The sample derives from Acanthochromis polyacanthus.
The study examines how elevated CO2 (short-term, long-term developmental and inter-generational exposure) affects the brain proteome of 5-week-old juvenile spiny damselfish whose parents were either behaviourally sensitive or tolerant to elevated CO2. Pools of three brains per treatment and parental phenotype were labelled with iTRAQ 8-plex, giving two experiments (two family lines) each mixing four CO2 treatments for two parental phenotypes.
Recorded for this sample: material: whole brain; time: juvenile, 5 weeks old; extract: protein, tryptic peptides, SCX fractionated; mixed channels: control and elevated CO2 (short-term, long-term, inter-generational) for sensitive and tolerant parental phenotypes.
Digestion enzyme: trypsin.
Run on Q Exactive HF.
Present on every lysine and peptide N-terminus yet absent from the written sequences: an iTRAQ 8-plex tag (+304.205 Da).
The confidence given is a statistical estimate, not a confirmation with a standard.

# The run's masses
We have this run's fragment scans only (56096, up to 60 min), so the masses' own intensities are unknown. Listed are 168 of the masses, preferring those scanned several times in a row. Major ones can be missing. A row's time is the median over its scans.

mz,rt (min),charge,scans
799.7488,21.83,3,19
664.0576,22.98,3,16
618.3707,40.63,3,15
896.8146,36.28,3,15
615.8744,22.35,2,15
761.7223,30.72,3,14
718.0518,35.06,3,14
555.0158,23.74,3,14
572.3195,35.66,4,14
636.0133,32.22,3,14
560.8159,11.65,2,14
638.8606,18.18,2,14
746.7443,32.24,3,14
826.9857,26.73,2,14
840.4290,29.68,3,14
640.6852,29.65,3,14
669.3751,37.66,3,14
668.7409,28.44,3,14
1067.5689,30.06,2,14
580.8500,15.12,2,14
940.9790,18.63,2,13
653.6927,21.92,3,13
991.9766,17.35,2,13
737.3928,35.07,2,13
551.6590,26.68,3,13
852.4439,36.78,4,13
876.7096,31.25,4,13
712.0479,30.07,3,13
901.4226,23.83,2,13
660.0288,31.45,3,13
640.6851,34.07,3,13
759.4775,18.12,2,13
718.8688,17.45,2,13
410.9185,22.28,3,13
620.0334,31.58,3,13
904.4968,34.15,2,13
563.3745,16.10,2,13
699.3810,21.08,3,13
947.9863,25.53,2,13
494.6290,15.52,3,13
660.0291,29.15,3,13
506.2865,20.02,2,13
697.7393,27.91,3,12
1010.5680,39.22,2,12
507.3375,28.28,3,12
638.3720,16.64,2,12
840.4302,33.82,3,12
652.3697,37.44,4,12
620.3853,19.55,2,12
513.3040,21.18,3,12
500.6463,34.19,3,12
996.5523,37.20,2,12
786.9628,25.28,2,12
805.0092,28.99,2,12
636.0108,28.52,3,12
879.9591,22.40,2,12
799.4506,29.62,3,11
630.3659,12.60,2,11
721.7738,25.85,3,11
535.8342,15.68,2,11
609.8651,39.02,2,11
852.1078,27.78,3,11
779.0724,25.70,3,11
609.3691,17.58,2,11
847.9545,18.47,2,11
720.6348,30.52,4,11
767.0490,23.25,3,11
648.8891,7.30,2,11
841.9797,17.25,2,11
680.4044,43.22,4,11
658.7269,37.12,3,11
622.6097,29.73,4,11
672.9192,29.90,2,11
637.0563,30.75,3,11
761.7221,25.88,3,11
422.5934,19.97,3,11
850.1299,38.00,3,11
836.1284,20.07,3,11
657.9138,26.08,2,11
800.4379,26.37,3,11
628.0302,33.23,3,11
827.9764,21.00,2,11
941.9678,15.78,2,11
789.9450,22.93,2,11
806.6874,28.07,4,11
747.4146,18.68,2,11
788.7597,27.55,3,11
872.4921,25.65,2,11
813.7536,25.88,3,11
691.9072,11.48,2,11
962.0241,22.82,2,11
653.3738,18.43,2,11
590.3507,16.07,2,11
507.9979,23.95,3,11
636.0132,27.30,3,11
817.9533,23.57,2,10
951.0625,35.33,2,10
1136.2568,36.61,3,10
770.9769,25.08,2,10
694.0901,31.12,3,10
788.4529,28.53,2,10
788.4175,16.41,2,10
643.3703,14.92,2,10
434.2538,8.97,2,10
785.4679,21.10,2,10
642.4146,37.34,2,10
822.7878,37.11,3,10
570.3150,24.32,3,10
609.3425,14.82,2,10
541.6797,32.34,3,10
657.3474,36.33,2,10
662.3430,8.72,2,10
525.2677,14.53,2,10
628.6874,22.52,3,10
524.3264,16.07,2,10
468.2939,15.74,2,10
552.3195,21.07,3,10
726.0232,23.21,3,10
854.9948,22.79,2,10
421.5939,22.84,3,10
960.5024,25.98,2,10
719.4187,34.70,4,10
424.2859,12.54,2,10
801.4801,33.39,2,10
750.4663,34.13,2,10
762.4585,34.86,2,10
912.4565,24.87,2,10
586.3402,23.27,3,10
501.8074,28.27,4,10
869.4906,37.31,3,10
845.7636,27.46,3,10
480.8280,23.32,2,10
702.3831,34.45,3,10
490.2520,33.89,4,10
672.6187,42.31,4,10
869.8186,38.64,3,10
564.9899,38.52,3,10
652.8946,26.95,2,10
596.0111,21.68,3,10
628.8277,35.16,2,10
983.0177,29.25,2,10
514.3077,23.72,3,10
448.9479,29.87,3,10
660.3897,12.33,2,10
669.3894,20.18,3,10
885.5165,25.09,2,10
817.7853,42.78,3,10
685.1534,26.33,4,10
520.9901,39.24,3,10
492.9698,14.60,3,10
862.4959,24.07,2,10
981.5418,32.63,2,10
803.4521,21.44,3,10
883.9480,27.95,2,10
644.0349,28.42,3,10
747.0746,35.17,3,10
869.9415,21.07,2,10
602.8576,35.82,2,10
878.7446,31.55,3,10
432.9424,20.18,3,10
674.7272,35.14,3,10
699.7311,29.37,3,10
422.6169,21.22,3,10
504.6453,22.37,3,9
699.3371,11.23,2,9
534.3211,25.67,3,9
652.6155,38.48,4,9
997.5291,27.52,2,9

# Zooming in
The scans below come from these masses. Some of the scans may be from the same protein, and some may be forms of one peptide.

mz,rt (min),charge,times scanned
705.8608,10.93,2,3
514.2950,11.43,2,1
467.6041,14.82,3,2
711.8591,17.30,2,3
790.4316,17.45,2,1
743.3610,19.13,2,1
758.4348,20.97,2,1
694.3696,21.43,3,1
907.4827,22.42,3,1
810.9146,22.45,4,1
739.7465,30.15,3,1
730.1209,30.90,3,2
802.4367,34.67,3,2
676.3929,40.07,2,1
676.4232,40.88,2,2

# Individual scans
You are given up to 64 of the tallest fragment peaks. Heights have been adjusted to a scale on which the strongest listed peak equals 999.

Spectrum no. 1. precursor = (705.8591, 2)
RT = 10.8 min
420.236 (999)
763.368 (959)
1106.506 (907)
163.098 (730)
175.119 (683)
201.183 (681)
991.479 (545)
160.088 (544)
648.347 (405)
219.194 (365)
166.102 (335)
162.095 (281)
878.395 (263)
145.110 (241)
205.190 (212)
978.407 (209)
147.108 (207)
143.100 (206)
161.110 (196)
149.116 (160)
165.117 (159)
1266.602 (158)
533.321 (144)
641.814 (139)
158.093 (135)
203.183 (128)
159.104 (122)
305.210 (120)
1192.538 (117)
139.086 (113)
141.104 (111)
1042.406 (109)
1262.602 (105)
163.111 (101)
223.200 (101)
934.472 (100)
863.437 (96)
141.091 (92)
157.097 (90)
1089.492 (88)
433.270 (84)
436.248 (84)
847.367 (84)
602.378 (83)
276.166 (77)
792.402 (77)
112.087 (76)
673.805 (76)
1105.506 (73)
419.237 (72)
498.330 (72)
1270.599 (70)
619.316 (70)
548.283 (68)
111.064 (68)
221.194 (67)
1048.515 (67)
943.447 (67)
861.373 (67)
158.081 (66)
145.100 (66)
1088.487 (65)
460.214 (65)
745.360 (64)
Fragment assignments: y1 = 175.12; y2 = 276.17; y5 = 548.28; y6 = 619.32; y8 = 763.37; y9 = 878.40; y10 = 991.48; b1 = 420.24; b2 = 533.32; b3 = 648.35; b5 = 792.40; b6 = 863.44; b7 = 934.47; b8 = 1048.52; y1-NH3 = 158.09; y4-NH3 = 460.21; y8-H2O = 745.36; y9-NH3 = 861.37; R-NH3 immonium = 112.09; intact tag = 305.21
Candidate: DLDGSAANSTR 99%
Source protein: calcium/calmodulin-dependent protein kinase (A0A3Q1EWD4)

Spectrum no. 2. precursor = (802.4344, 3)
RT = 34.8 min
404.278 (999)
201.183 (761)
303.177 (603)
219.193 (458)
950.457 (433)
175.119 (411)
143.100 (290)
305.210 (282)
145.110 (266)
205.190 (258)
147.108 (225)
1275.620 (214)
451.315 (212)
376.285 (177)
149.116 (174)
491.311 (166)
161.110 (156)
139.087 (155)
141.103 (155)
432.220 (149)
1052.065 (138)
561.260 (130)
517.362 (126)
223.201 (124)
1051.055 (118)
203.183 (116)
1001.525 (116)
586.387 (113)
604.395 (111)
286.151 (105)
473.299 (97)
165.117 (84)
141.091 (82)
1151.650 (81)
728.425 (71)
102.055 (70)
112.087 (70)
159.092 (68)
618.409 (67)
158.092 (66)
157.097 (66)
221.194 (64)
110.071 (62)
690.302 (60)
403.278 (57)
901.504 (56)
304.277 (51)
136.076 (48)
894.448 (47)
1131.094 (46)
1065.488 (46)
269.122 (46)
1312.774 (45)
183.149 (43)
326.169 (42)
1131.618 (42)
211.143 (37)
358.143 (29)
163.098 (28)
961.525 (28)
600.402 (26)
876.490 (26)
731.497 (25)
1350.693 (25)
Fragment assignments: y1 = 175.12; y2 = 303.18; y3 = 432.22; y4 = 561.26; y5 = 690.30; y7 = 950.46; y8 = 1065.49; y10 = 1275.62; y14++ = 894.45; y16++ = 1001.53; b1 = 404.28; b2 = 517.36; b3 = 618.41; b4 = 731.50; b10++ = 728.43; b15++ = 1052.07; y1-NH3 = 158.09; y2-NH3 = 286.15; b3-H2O = 600.40; a1 = 376.29; internal-PL-CO = 183.15; internal-PL = 211.14; internal-PLD = 326.17; E immonium = 102.06; R-NH3 immonium = 112.09; intact tag = 305.21
Candidate: VLTLNERPLDFLEEEQR 99%
Source protein: Mitochondrial fission factor (A0A3Q1GQV2)

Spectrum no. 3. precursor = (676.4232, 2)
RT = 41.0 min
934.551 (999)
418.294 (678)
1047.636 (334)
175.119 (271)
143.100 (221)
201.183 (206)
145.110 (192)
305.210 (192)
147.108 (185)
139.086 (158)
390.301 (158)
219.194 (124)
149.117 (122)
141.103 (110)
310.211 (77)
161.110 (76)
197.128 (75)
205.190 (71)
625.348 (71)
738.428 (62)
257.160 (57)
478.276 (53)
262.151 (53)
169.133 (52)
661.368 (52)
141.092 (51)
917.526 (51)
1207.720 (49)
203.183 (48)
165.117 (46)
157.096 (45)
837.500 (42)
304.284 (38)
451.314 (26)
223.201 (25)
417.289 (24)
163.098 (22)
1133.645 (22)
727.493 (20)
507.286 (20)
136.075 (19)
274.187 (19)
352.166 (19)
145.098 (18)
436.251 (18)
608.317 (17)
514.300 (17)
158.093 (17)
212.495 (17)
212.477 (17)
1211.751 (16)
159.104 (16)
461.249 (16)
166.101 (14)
Fragment assignments: y1 = 175.12; y2 = 274.19; y4 = 478.28; y5 = 625.35; y6 = 738.43; y7 = 837.50; y8 = 934.55; b1 = 418.29; b4 = 727.49; y1-NH3 = 158.09; y2-NH3 = 257.16; y4-NH3 = 461.25; y5-NH3 = 608.32; y8-NH3 = 917.53; a1 = 390.30; internal-PV-CO = 169.13; internal-PV = 197.13; internal-PVL = 310.21; internal-FGF = 352.17; internal-PVLFG = 514.30; internal-PVLFGF = 661.37; intact tag = 305.21
Candidate: LPVLFGFVR 99%
Source protein: UBX domain-containing protein 6 (A0A3Q1FEC7)

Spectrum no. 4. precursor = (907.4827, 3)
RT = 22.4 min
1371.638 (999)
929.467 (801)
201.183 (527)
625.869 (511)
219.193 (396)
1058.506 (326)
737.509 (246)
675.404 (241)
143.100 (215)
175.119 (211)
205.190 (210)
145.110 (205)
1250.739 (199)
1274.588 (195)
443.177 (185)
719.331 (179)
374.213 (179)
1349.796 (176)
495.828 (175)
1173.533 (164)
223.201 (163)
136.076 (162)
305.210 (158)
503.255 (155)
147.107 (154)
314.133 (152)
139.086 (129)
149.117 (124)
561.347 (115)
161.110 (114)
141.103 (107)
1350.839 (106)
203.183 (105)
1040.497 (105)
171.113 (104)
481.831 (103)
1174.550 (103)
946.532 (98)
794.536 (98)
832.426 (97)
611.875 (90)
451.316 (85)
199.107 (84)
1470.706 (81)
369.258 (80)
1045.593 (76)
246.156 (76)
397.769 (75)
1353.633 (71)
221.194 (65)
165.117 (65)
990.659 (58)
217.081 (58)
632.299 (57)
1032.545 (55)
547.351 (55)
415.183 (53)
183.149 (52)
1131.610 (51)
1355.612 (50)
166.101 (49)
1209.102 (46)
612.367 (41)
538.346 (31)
Fragment assignments: y1 = 175.12; y2 = 246.16; y3 = 374.21; y4 = 503.26; y5 = 632.30; y6 = 719.33; y7 = 832.43; y8 = 929.47; y9 = 1058.51; y10 = 1173.53; y11 = 1274.59; y12 = 1371.64; y13 = 1470.71; b1 = 737.51; b1++ = 369.26; b2 = 794.54; b2++ = 397.77; b4 = 990.66; b4++ = 495.83; b5++ = 561.35; b6 = 1250.74; b6++ = 625.87; b7 = 1349.80; b7++ = 675.40; y9-H2O = 1040.50; y12-H2O = 1353.63; internal-PT-CO = 171.11; internal-PT = 199.11; internal-TD = 217.08; internal-PTD = 314.13; internal-PTDE = 443.18; intact tag = 305.21
Candidate: KGPVMEVPTDEPLSEEQAR 99%
Source protein: calcium/calmodulin-dependent protein kinase (A0A3Q1EWD4)

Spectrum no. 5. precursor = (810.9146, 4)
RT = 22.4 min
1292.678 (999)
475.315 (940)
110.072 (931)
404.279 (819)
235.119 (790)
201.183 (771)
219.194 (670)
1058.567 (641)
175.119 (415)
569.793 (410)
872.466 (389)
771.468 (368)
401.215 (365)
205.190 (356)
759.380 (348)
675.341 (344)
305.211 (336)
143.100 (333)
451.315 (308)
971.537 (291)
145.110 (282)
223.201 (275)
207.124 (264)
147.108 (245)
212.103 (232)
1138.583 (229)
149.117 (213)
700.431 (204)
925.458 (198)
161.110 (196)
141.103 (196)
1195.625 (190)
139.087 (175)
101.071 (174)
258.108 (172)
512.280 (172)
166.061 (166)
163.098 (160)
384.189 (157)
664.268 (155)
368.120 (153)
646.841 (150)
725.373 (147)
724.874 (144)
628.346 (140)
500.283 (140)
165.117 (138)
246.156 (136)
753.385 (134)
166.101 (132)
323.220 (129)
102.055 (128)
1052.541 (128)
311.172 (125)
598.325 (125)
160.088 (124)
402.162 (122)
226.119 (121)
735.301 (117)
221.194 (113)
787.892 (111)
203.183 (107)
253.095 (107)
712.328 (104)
Fragment assignments: y1 = 175.12; y3 = 401.22; y4 = 500.28; y5 = 628.35; y6 = 759.38; y7 = 872.47; y8 = 971.54; y9 = 1058.57; y10 = 1195.63; y11 = 1292.68; y11++ = 646.84; b1 = 404.28; b2 = 475.32; b4 = 700.43; b5 = 771.47; b7++ = 512.28; b8 = 1138.58; b8++ = 569.79; b10++ = 675.34; b11++ = 724.87; b12++ = 753.39; b15++ = 925.46; y3-NH3 = 384.19; b13-H2O++ = 787.89; internal-PH-CO = 207.12; internal-PN = 212.10; internal-PQ = 226.12; internal-PH = 235.12; internal-HD = 253.10; internal-QE = 258.11; internal-PNV = 311.17; internal-HDD = 368.12; internal-GSQE = 402.16; internal-PQAHDD = 664.27; Q immonium = 101.07; E immonium = 102.06; H immonium = 110.07; intact tag = 305.21; b11++ isotope = 725.37
Candidate: VAPQAHDDPNVGSQEVPHSVIMQVPER 99%
Source protein: Mitochondrial fission factor (A0A3Q1GQV2)

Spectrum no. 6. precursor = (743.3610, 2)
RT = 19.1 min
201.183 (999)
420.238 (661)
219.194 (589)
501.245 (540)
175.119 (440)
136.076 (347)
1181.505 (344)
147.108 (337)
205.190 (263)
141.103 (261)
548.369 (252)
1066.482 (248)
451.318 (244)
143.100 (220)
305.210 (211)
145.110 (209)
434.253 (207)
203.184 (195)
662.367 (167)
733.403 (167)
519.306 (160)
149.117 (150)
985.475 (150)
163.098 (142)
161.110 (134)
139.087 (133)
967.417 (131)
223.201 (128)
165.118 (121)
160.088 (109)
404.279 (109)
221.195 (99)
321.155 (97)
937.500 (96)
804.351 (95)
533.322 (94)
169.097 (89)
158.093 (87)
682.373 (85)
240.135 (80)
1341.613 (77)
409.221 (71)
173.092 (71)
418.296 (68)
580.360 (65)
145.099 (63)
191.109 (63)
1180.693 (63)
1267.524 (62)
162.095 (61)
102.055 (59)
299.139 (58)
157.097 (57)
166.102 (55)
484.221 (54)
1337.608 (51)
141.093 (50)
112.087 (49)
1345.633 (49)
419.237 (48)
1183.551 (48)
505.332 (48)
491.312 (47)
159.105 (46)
Fragment assignments: y1 = 175.12; y3 = 501.25; y6 = 804.35; y7 = 967.42; y8 = 1066.48; b1 = 420.24; b2 = 519.31; b3 = 682.37; b6 = 985.48; y1-NH3 = 158.09; y2-NH3 = 321.16; y3-NH3 = 484.22; a2 = 491.31; R-NH3 immonium = 112.09; Y immonium = 136.08; intact tag = 305.21
Candidate: DVYSTDYYR 99%
Source protein: Tyrosine-protein kinase receptor (A0A3Q1G8R5)

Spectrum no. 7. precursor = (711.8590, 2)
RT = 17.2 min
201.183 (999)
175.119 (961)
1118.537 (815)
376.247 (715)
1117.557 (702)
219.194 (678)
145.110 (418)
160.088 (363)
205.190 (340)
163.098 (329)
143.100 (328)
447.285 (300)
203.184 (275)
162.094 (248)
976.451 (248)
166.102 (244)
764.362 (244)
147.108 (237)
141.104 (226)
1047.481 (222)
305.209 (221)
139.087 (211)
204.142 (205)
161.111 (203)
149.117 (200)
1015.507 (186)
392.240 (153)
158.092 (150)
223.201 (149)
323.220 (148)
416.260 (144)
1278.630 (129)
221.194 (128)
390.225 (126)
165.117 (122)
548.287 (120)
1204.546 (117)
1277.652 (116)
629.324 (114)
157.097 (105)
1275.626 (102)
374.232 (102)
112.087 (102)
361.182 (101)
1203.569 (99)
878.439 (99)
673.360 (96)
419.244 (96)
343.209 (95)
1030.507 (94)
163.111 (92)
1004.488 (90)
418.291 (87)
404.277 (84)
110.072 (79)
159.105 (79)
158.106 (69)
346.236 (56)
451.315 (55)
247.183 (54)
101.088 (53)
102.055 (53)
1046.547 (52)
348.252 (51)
Fragment assignments: y1 = 175.12; y3 = 419.24; y4 = 548.29; y6 = 764.36; y8 = 976.45; y9 = 1047.48; b1 = 376.25; b2 = 447.29; b7 = 1004.49; y1-NH3 = 158.09; a1 = 348.25; E immonium = 102.06; R-NH3 immonium = 112.09
Candidate: AAPDSEEMLR 99%
Source protein: Mitochondrial fission factor (A0A3Q1GQV2)

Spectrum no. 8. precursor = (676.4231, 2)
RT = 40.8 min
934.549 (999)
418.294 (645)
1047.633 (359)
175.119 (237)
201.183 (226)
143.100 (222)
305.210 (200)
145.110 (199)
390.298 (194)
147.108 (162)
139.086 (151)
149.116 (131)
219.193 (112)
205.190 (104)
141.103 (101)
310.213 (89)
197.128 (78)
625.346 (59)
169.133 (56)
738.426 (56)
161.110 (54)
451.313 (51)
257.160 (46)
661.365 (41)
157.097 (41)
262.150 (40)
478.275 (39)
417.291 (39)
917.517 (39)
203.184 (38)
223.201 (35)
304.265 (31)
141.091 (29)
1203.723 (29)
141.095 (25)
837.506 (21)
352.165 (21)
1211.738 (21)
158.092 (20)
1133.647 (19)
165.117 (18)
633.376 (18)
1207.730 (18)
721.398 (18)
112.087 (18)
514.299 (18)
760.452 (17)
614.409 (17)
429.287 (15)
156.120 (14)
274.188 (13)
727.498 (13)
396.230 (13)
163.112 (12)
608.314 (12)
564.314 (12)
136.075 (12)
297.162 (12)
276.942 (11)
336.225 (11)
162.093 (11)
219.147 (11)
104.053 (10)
Same precursor as scan 3 and at about the same time. Recurring here: that scan's b4, y1, y2, y4, y5, y6, y7 and y8.
Fragment assignments: y1 = 175.12; y2 = 274.19; y4 = 478.28; y5 = 625.35; y6 = 738.43; y7 = 837.51; y8 = 934.55; b1 = 418.29; b3 = 614.41; b4 = 727.50; y1-NH3 = 158.09; y2-NH3 = 257.16; y5-NH3 = 608.31; y6-NH3 = 721.40; y8-NH3 = 917.52; a1 = 390.30; internal-PV-CO = 169.13; internal-PV = 197.13; internal-PVL = 310.21; internal-FGF = 352.17; internal-PVLFG = 514.30; internal-PVLFGF = 661.37; R-NH3 immonium = 112.09; intact tag = 305.21
Candidate: LPVLFGFVR 99%
Source protein: UBX domain-containing protein 6 (A0A3Q1FEC7)

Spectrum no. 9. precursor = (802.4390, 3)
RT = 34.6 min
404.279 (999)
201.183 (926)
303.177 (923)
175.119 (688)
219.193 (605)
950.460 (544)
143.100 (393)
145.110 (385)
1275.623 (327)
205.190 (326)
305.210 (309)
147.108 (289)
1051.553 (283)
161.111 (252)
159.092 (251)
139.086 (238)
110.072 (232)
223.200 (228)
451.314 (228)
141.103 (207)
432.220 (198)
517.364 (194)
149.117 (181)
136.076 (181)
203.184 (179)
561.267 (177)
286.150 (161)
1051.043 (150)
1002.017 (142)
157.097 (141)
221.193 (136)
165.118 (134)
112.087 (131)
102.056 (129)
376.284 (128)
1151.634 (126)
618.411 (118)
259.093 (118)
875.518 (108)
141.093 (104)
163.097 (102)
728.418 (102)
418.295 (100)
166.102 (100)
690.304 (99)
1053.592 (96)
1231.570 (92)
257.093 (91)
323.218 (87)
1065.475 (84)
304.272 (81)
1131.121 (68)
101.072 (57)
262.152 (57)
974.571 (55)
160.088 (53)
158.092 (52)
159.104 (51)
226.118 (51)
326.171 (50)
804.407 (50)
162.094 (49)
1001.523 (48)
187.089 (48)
Same precursor as scan 2 and at about the same time. The peaks in common include scan 2's y2, y3, y4, y5, y7, y8, y10 and y16++.
Fragment assignments: y1 = 175.12; y2 = 303.18; y3 = 432.22; y4 = 561.27; y5 = 690.30; y7 = 950.46; y8 = 1065.48; y10 = 1275.62; y16++ = 1001.52; b1 = 404.28; b2 = 517.36; b3 = 618.41; b6 = 974.57; b10++ = 728.42; y1-NH3 = 158.09; y2-NH3 = 286.15; a1 = 376.28; internal-PLD = 326.17; Q immonium = 101.07; E immonium = 102.06; R-NH3 immonium = 112.09; intact tag = 305.21
Candidate: VLTLNERPLDFLEEEQR 99%
Source protein: Mitochondrial fission factor (A0A3Q1GQV2)

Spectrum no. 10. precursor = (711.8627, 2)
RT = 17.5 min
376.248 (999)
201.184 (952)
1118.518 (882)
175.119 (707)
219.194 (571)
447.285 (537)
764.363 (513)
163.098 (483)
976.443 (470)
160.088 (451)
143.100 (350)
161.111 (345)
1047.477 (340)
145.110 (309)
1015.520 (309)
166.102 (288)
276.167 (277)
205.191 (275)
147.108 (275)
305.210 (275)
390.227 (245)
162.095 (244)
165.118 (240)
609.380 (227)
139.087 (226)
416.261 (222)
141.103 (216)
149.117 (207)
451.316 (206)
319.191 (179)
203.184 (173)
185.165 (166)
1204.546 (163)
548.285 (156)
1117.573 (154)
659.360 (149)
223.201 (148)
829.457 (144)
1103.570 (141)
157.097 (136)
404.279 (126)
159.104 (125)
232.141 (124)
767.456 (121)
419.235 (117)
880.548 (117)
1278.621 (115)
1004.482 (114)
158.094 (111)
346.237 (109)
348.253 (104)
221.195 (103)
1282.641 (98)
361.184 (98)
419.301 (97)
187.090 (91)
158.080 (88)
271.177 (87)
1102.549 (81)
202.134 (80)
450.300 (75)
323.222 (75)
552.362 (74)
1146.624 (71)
Same precursor as scan 7 and at about the same time. Recurring here: scan 7's b2, b7, y1, y3, y4, y6, y8 and y9.
Fragment assignments: y1 = 175.12; y3 = 419.24; y4 = 548.29; y6 = 764.36; y8 = 976.44; y9 = 1047.48; b1 = 376.25; b2 = 447.29; b4 = 659.36; b7 = 1004.48; y1-NH3 = 158.09; y2-NH3 = 271.18; a1 = 348.25; intact tag = 305.21
Candidate: AAPDSEEMLR 99%
Source protein: Mitochondrial fission factor (A0A3Q1GQV2)

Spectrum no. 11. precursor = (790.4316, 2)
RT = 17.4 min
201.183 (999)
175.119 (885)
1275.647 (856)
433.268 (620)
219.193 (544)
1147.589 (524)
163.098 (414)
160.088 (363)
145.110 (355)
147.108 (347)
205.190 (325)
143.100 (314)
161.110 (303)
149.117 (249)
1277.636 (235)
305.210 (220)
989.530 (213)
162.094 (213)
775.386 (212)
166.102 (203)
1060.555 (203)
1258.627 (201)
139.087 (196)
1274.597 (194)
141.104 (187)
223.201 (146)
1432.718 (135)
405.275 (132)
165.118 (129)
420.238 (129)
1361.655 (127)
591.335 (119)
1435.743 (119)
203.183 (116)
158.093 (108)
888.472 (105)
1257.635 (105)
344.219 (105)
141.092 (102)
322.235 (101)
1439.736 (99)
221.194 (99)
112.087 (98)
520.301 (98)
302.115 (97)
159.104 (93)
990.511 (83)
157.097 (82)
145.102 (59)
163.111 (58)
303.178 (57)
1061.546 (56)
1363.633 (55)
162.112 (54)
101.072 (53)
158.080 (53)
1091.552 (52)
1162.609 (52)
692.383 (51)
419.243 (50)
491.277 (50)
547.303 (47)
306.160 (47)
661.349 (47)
Fragment assignments: y1 = 175.12; y2 = 306.16; y3 = 419.24; y4 = 547.30; y5 = 661.35; y6 = 775.39; y7 = 888.47; y8 = 989.53; y9 = 1060.56; y10 = 1147.59; b1 = 433.27; b2 = 520.30; b3 = 591.34; b4 = 692.38; y1-NH3 = 158.09; a1 = 405.28; Q immonium = 101.07; R-NH3 immonium = 112.09; intact tag = 305.21
Candidate: QSATINNQLMR 99%
Source protein: Mitochondrial fission factor (A0A3Q1GQV2)

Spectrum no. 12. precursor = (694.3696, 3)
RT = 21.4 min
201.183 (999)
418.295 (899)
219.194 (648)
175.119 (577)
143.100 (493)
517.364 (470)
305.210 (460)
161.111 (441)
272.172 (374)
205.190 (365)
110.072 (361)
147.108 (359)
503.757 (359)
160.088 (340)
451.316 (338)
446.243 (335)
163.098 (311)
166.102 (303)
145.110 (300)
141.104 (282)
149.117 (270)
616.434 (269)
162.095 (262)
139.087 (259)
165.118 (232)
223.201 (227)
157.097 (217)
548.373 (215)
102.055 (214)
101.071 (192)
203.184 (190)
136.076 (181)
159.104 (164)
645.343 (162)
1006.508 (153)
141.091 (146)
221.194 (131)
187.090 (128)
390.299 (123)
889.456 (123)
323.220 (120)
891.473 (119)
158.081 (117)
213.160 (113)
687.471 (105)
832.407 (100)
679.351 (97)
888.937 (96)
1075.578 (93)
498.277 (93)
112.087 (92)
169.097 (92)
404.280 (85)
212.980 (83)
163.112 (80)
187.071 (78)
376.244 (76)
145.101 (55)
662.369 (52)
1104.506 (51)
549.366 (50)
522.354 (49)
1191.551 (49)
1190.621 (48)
Fragment assignments: y1 = 175.12; y2 = 272.17; y5 = 662.37; y7 = 891.47; y7++ = 446.24; y8 = 1006.51; y8++ = 503.76; y15++ = 832.41; b1 = 418.30; b2 = 517.36; b3 = 616.43; b4 = 687.47; b9 = 1190.62; y4-NH3 = 498.28; y5-NH3 = 645.34; y9-NH3 = 1104.51; y10-NH3 = 1191.55; a1 = 390.30; Q immonium = 101.07; E immonium = 102.06; R-NH3 immonium = 112.09; intact tag = 305.21
Candidate: IVVAGESN(deam)DTQFSRPR 99%
Source protein: Mitochondrial fission factor (A0A3Q1GQV2)

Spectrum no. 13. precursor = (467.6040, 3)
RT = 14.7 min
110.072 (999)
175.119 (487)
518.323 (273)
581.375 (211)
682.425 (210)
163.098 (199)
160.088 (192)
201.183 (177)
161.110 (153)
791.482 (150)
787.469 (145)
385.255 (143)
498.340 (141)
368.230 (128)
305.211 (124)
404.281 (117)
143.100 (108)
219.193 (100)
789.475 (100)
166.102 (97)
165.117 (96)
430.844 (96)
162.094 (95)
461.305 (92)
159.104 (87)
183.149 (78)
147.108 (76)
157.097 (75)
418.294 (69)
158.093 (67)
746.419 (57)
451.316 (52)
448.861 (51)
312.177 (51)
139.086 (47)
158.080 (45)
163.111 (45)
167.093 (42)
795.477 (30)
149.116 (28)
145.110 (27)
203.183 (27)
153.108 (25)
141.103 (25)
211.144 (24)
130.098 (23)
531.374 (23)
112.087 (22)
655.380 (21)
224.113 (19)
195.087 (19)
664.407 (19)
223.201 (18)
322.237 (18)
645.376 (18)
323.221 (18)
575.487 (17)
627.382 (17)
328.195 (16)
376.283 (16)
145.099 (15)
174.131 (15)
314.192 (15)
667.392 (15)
Fragment assignments: y1 = 175.12; y3 = 385.26; y4 = 498.34; y5 = 645.38; y6 = 746.42; b1 = 404.28; b2 = 461.31; b3 = 518.32; b4 = 655.38; b4++ = 328.20; y1-NH3 = 158.09; y3-NH3 = 368.23; y5-CH4SO = 581.38; y6-CH4SO = 682.43; a1 = 376.28; internal-GH-CO = 167.09; internal-LP-CO = 183.15; internal-GH = 195.09; internal-LP = 211.14; H immonium = 110.07; R-NH3 immonium = 112.09; intact tag = 305.21
Candidate: VGGHTM(ox)LPIR 99%
Source protein: Tyrosine-protein kinase receptor (A0A3Q1G8R5)

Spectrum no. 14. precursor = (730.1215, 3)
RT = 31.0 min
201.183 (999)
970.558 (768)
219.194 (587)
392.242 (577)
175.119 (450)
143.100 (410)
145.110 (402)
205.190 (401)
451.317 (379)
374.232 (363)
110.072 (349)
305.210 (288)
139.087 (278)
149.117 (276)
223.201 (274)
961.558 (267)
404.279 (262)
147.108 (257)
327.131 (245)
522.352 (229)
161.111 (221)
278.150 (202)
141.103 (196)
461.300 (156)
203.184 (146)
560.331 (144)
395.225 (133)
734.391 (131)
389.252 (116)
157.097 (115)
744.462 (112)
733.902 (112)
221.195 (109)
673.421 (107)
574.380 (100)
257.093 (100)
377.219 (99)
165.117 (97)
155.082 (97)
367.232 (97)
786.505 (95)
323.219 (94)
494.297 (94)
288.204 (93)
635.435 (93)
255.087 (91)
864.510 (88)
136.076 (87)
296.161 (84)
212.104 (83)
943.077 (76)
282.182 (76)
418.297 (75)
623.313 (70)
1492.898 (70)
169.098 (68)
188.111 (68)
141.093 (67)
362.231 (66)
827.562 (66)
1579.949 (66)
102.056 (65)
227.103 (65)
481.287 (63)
Fragment assignments: y1 = 175.12; y2 = 288.20; y3 = 389.25; y6 = 744.46; y8 = 970.56; b1 = 392.24; b3 = 560.33; b4 = 673.42; b5 = 786.51; a2 = 461.30; internal-PAL = 282.18; internal-PALLK = 827.56; E immonium = 102.06
Candidate: SPALLKPELLETIR 99%
Source protein: UBX domain-containing protein 6 (A0A3Q1FEC7)

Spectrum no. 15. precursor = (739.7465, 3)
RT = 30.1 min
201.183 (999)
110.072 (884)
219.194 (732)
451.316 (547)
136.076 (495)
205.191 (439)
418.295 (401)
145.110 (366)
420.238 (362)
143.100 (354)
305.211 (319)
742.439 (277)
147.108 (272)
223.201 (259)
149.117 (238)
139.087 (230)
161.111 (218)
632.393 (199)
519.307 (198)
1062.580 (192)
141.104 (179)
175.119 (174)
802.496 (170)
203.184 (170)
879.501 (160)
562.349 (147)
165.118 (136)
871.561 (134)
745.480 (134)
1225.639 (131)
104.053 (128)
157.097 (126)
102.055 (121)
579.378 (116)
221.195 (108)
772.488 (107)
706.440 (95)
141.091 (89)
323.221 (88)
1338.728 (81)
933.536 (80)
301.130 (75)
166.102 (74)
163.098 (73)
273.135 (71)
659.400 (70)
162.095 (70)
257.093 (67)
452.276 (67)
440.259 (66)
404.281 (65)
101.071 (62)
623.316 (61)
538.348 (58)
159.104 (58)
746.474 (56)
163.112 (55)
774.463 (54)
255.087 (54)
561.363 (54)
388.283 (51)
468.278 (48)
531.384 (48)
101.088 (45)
Fragment assignments: y1 = 451.32; y2 = 579.38; y3 = 742.44; y4 = 879.50; y4++ = 440.26; b1 = 420.24; b2 = 519.31; b3 = 632.39; b4 = 745.48; b5 = 802.50; b6 = 933.54; b7 = 1062.58; b8 = 1225.64; b9 = 1338.73; y2-H2O = 561.36; y2-NH3 = 562.35; Q immonium = 101.07; E immonium = 102.06; M immonium = 104.05; H immonium = 110.07; Y immonium = 136.08; intact tag = 305.21
Candidate: DVILGMEYLHYQK 99%
Source protein: calcium/calmodulin-dependent protein kinase (A0A3Q1EWD4)

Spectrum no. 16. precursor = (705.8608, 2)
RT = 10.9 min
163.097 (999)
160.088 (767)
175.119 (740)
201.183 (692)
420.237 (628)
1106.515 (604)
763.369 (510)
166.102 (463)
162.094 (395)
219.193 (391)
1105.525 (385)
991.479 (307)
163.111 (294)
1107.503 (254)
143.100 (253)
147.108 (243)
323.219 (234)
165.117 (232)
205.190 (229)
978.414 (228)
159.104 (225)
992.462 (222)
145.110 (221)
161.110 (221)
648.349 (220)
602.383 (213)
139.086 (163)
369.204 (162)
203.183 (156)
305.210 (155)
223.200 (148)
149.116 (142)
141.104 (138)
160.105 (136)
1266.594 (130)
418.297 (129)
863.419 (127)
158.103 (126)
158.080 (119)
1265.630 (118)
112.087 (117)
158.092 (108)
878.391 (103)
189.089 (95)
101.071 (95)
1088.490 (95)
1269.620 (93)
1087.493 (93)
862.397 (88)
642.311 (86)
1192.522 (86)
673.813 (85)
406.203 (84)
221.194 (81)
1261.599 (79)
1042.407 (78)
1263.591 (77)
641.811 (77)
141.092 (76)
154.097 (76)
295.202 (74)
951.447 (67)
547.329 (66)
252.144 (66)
Same precursor as scan 1 and at about the same time. Recurring here: that scan's b1, b3, y1, y8, y9 and y10.
Fragment assignments: y1 = 175.12; y8 = 763.37; y9 = 878.39; y10 = 991.48; b1 = 420.24; b3 = 648.35; y1-NH3 = 158.09; R-NH3 immonium = 112.09; intact tag = 305.21
Candidate: DLDGSAANSTR 90%
Source protein: calcium/calmodulin-dependent protein kinase (A0A3Q1EWD4)

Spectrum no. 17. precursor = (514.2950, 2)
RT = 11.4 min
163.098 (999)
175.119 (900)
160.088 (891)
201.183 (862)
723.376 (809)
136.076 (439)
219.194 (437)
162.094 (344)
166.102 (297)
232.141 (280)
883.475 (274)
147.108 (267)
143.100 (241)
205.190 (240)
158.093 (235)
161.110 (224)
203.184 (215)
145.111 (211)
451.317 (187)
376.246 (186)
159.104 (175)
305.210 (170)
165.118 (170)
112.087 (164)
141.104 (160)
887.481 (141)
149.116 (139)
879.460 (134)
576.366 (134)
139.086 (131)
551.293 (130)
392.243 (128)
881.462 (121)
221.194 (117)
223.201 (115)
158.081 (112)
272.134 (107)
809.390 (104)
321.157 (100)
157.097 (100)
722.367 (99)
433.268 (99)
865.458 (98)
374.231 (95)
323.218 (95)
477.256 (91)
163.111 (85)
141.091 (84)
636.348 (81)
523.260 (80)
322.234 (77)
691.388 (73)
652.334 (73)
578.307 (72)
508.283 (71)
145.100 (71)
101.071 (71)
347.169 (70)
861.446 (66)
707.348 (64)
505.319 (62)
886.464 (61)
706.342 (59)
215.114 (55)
Fragment assignments: no ion series assigned
Candidate: unassigned

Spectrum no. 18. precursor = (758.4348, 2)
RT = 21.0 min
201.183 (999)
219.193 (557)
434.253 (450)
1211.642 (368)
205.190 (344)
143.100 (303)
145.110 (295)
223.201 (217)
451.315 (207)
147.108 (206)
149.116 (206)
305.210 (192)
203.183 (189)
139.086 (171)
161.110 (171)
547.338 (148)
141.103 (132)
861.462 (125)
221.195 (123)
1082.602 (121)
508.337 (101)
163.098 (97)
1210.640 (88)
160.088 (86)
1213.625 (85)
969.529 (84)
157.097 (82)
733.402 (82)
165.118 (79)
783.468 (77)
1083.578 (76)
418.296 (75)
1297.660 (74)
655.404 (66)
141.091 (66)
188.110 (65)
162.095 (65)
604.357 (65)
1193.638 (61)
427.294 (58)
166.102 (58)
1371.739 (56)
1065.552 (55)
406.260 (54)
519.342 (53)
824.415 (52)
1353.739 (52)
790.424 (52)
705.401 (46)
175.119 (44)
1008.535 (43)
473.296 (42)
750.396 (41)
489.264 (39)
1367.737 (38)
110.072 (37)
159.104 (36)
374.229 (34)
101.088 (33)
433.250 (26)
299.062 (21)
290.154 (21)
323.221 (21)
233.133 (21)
Fragment assignments: y1 = 451.32; y2 = 508.34; y3 = 655.40; y5 = 783.47; y7 = 969.53; y8 = 1082.60; b1 = 434.25; b2 = 547.34; b3 = 604.36; b4 = 733.40; b5 = 790.42; b6 = 861.46; b7 = 1008.54; b8 = 1065.55; a1 = 406.26; a2 = 519.34; intact tag = 305.21
Candidate: ELGEGAFGK 99%
Source protein: Tyrosine-protein kinase receptor (A0A3Q1G8R5)

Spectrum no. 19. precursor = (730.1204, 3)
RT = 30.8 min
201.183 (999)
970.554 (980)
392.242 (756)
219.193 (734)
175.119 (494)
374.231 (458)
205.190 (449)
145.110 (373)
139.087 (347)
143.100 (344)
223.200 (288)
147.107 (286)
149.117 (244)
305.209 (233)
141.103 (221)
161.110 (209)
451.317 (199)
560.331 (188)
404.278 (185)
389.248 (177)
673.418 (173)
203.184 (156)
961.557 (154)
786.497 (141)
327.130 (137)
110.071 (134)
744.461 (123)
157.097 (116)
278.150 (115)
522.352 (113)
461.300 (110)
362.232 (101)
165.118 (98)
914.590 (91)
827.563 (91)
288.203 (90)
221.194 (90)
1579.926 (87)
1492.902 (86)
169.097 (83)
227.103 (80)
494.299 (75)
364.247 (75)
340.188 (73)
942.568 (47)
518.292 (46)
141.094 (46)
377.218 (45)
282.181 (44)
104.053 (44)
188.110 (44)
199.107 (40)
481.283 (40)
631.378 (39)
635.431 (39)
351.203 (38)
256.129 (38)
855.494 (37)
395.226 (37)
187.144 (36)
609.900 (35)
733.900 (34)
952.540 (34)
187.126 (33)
The same precursor as scan 14 and at about the same time. Shared peaks include scan 14's b3, b4, b5, y1, y2, y3, y6 and y8.
Fragment assignments: y1 = 175.12; y2 = 288.20; y3 = 389.25; y4 = 518.29; y5 = 631.38; y6 = 744.46; y8 = 970.55; b1 = 392.24; b3 = 560.33; b4 = 673.42; b5 = 786.50; b6++ = 609.90; y7-H2O = 855.49; y8-H2O = 952.54; b12-NH3++ = 942.57; a1 = 364.25; a2 = 461.30; internal-PAL = 282.18; internal-PEL = 340.19; internal-PALLK = 827.56; intact tag = 305.21
Candidate: SPALLKPELLETIR 99%
Source protein: UBX domain-containing protein 6 (A0A3Q1FEC7)

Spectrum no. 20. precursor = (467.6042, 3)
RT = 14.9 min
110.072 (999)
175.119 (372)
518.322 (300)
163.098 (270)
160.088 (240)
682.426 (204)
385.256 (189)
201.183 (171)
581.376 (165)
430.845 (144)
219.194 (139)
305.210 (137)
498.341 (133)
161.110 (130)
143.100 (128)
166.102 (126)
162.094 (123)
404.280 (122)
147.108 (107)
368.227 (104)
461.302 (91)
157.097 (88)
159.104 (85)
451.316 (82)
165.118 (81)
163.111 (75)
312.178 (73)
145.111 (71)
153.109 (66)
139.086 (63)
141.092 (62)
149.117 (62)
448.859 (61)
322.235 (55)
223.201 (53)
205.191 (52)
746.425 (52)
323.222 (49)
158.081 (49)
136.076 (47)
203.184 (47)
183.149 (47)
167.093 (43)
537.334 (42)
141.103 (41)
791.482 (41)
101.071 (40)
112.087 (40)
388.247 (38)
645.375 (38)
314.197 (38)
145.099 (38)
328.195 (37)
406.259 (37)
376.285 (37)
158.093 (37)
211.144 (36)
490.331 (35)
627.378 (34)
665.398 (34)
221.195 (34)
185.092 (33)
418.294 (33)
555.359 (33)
The same precursor as scan 13 and at about the same time. Shared peaks include scan 13's b2, b3, b4++, y1, y3, y4, y5 and y6.
Fragment assignments: y1 = 175.12; y3 = 385.26; y4 = 498.34; y5 = 645.38; y6 = 746.43; b1 = 404.28; b2 = 461.30; b3 = 518.32; b4++ = 328.20; y1-NH3 = 158.09; y3-NH3 = 368.23; y5-CH4SO = 581.38; y6-CH4SO = 682.43; a1 = 376.29; a3 = 490.33; H immonium = 110.07; R-NH3 immonium = 112.09; intact tag = 305.21
Candidate: VGGHTM(ox)LPIR 99%
Source protein: Tyrosine-protein kinase receptor (A0A3Q1G8R5)

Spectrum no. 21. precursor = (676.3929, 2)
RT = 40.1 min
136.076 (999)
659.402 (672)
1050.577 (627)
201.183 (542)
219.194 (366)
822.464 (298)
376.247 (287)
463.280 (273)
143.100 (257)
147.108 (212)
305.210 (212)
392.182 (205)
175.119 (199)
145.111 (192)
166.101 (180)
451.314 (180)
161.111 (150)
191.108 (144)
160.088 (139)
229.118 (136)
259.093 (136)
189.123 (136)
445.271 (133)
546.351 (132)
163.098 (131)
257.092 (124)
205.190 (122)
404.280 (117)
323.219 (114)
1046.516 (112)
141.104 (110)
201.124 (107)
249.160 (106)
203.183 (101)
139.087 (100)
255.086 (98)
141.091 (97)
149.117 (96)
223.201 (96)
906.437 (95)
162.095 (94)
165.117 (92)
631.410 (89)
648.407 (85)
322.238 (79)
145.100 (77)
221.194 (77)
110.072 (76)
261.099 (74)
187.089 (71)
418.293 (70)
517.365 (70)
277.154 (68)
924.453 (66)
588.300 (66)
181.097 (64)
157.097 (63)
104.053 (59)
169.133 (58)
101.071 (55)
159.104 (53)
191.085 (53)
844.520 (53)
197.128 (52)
Fragment assignments: y2 = 189.12; b1 = 376.25; b2 = 463.28; b4 = 659.40; b5 = 822.46; b7 = 1050.58; b2-H2O = 445.27; a4 = 631.41; internal-YLD = 392.18; internal-PVYLD = 588.30; Y immonium = 136.08; intact tag = 305.21
Candidate: ASPVYLDILG 99%
Source protein: Tyrosine-protein kinase receptor (A0A3Q1G8R5)

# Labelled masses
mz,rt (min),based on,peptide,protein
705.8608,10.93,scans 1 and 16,DLDGSAANSTR,calcium/calmodulin-dependent protein kinase (A0A3Q1EWD4)
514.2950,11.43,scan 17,no label,-
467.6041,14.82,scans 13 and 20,VGGHTM(ox)LPIR,Tyrosine-protein kinase receptor (A0A3Q1G8R5)
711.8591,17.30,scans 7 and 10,AAPDSEEMLR,Mitochondrial fission factor (A0A3Q1GQV2)
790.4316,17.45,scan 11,QSATINNQLMR,Mitochondrial fission factor (A0A3Q1GQV2)
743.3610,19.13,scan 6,DVYSTDYYR,Tyrosine-protein kinase receptor (A0A3Q1G8R5)
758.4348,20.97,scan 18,ELGEGAFGK,Tyrosine-protein kinase receptor (A0A3Q1G8R5)
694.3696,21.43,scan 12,IVVAGESN(deam)DTQFSRPR,Mitochondrial fission factor (A0A3Q1GQV2)
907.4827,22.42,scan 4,KGPVMEVPTDEPLSEEQAR,calcium/calmodulin-dependent protein kinase (A0A3Q1EWD4)
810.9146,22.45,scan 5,VAPQAHDDPNVGSQEVPHSVIMQVPER,Mitochondrial fission factor (A0A3Q1GQV2)
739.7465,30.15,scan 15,DVILGMEYLHYQK,calcium/calmodulin-dependent protein kinase (A0A3Q1EWD4)
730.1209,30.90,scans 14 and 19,SPALLKPELLETIR,UBX domain-containing protein 6 (A0A3Q1FEC7)
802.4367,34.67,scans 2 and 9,VLTLNERPLDFLEEEQR,Mitochondrial fission factor (A0A3Q1GQV2)
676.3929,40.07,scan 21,ASPVYLDILG,Tyrosine-protein kinase receptor (A0A3Q1G8R5)
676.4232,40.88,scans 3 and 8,LPVLFGFVR,UBX domain-containing protein 6 (A0A3Q1FEC7)

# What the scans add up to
- Scans 1, 4, 15 and 16: 3 peptides of calcium/calmodulin-dependent protein kinase (A0A3Q1EWD4). These scans cover residues 34-44, 225-243 and 248-260 of its 511 residues.
- Scans 2, 5, 7, 9, 10, 11 and 12: 5 peptides of Mitochondrial fission factor (A0A3Q1GQV2). These scans cover residues 41-83, 104-130 and 149-159 of its 234 residues.
- Scans 3, 8, 14 and 19: 2 peptides of UBX domain-containing protein 6 (A0A3Q1FEC7). These scans cover residues 357-365 and 423-436 of its 439 residues.
- Scans 6, 13, 18, 20 and 21: 4 peptides of Tyrosine-protein kinase receptor (A0A3Q1G8R5). These scans cover residues 534-542, 693-711 and 806-815 of its 815 residues.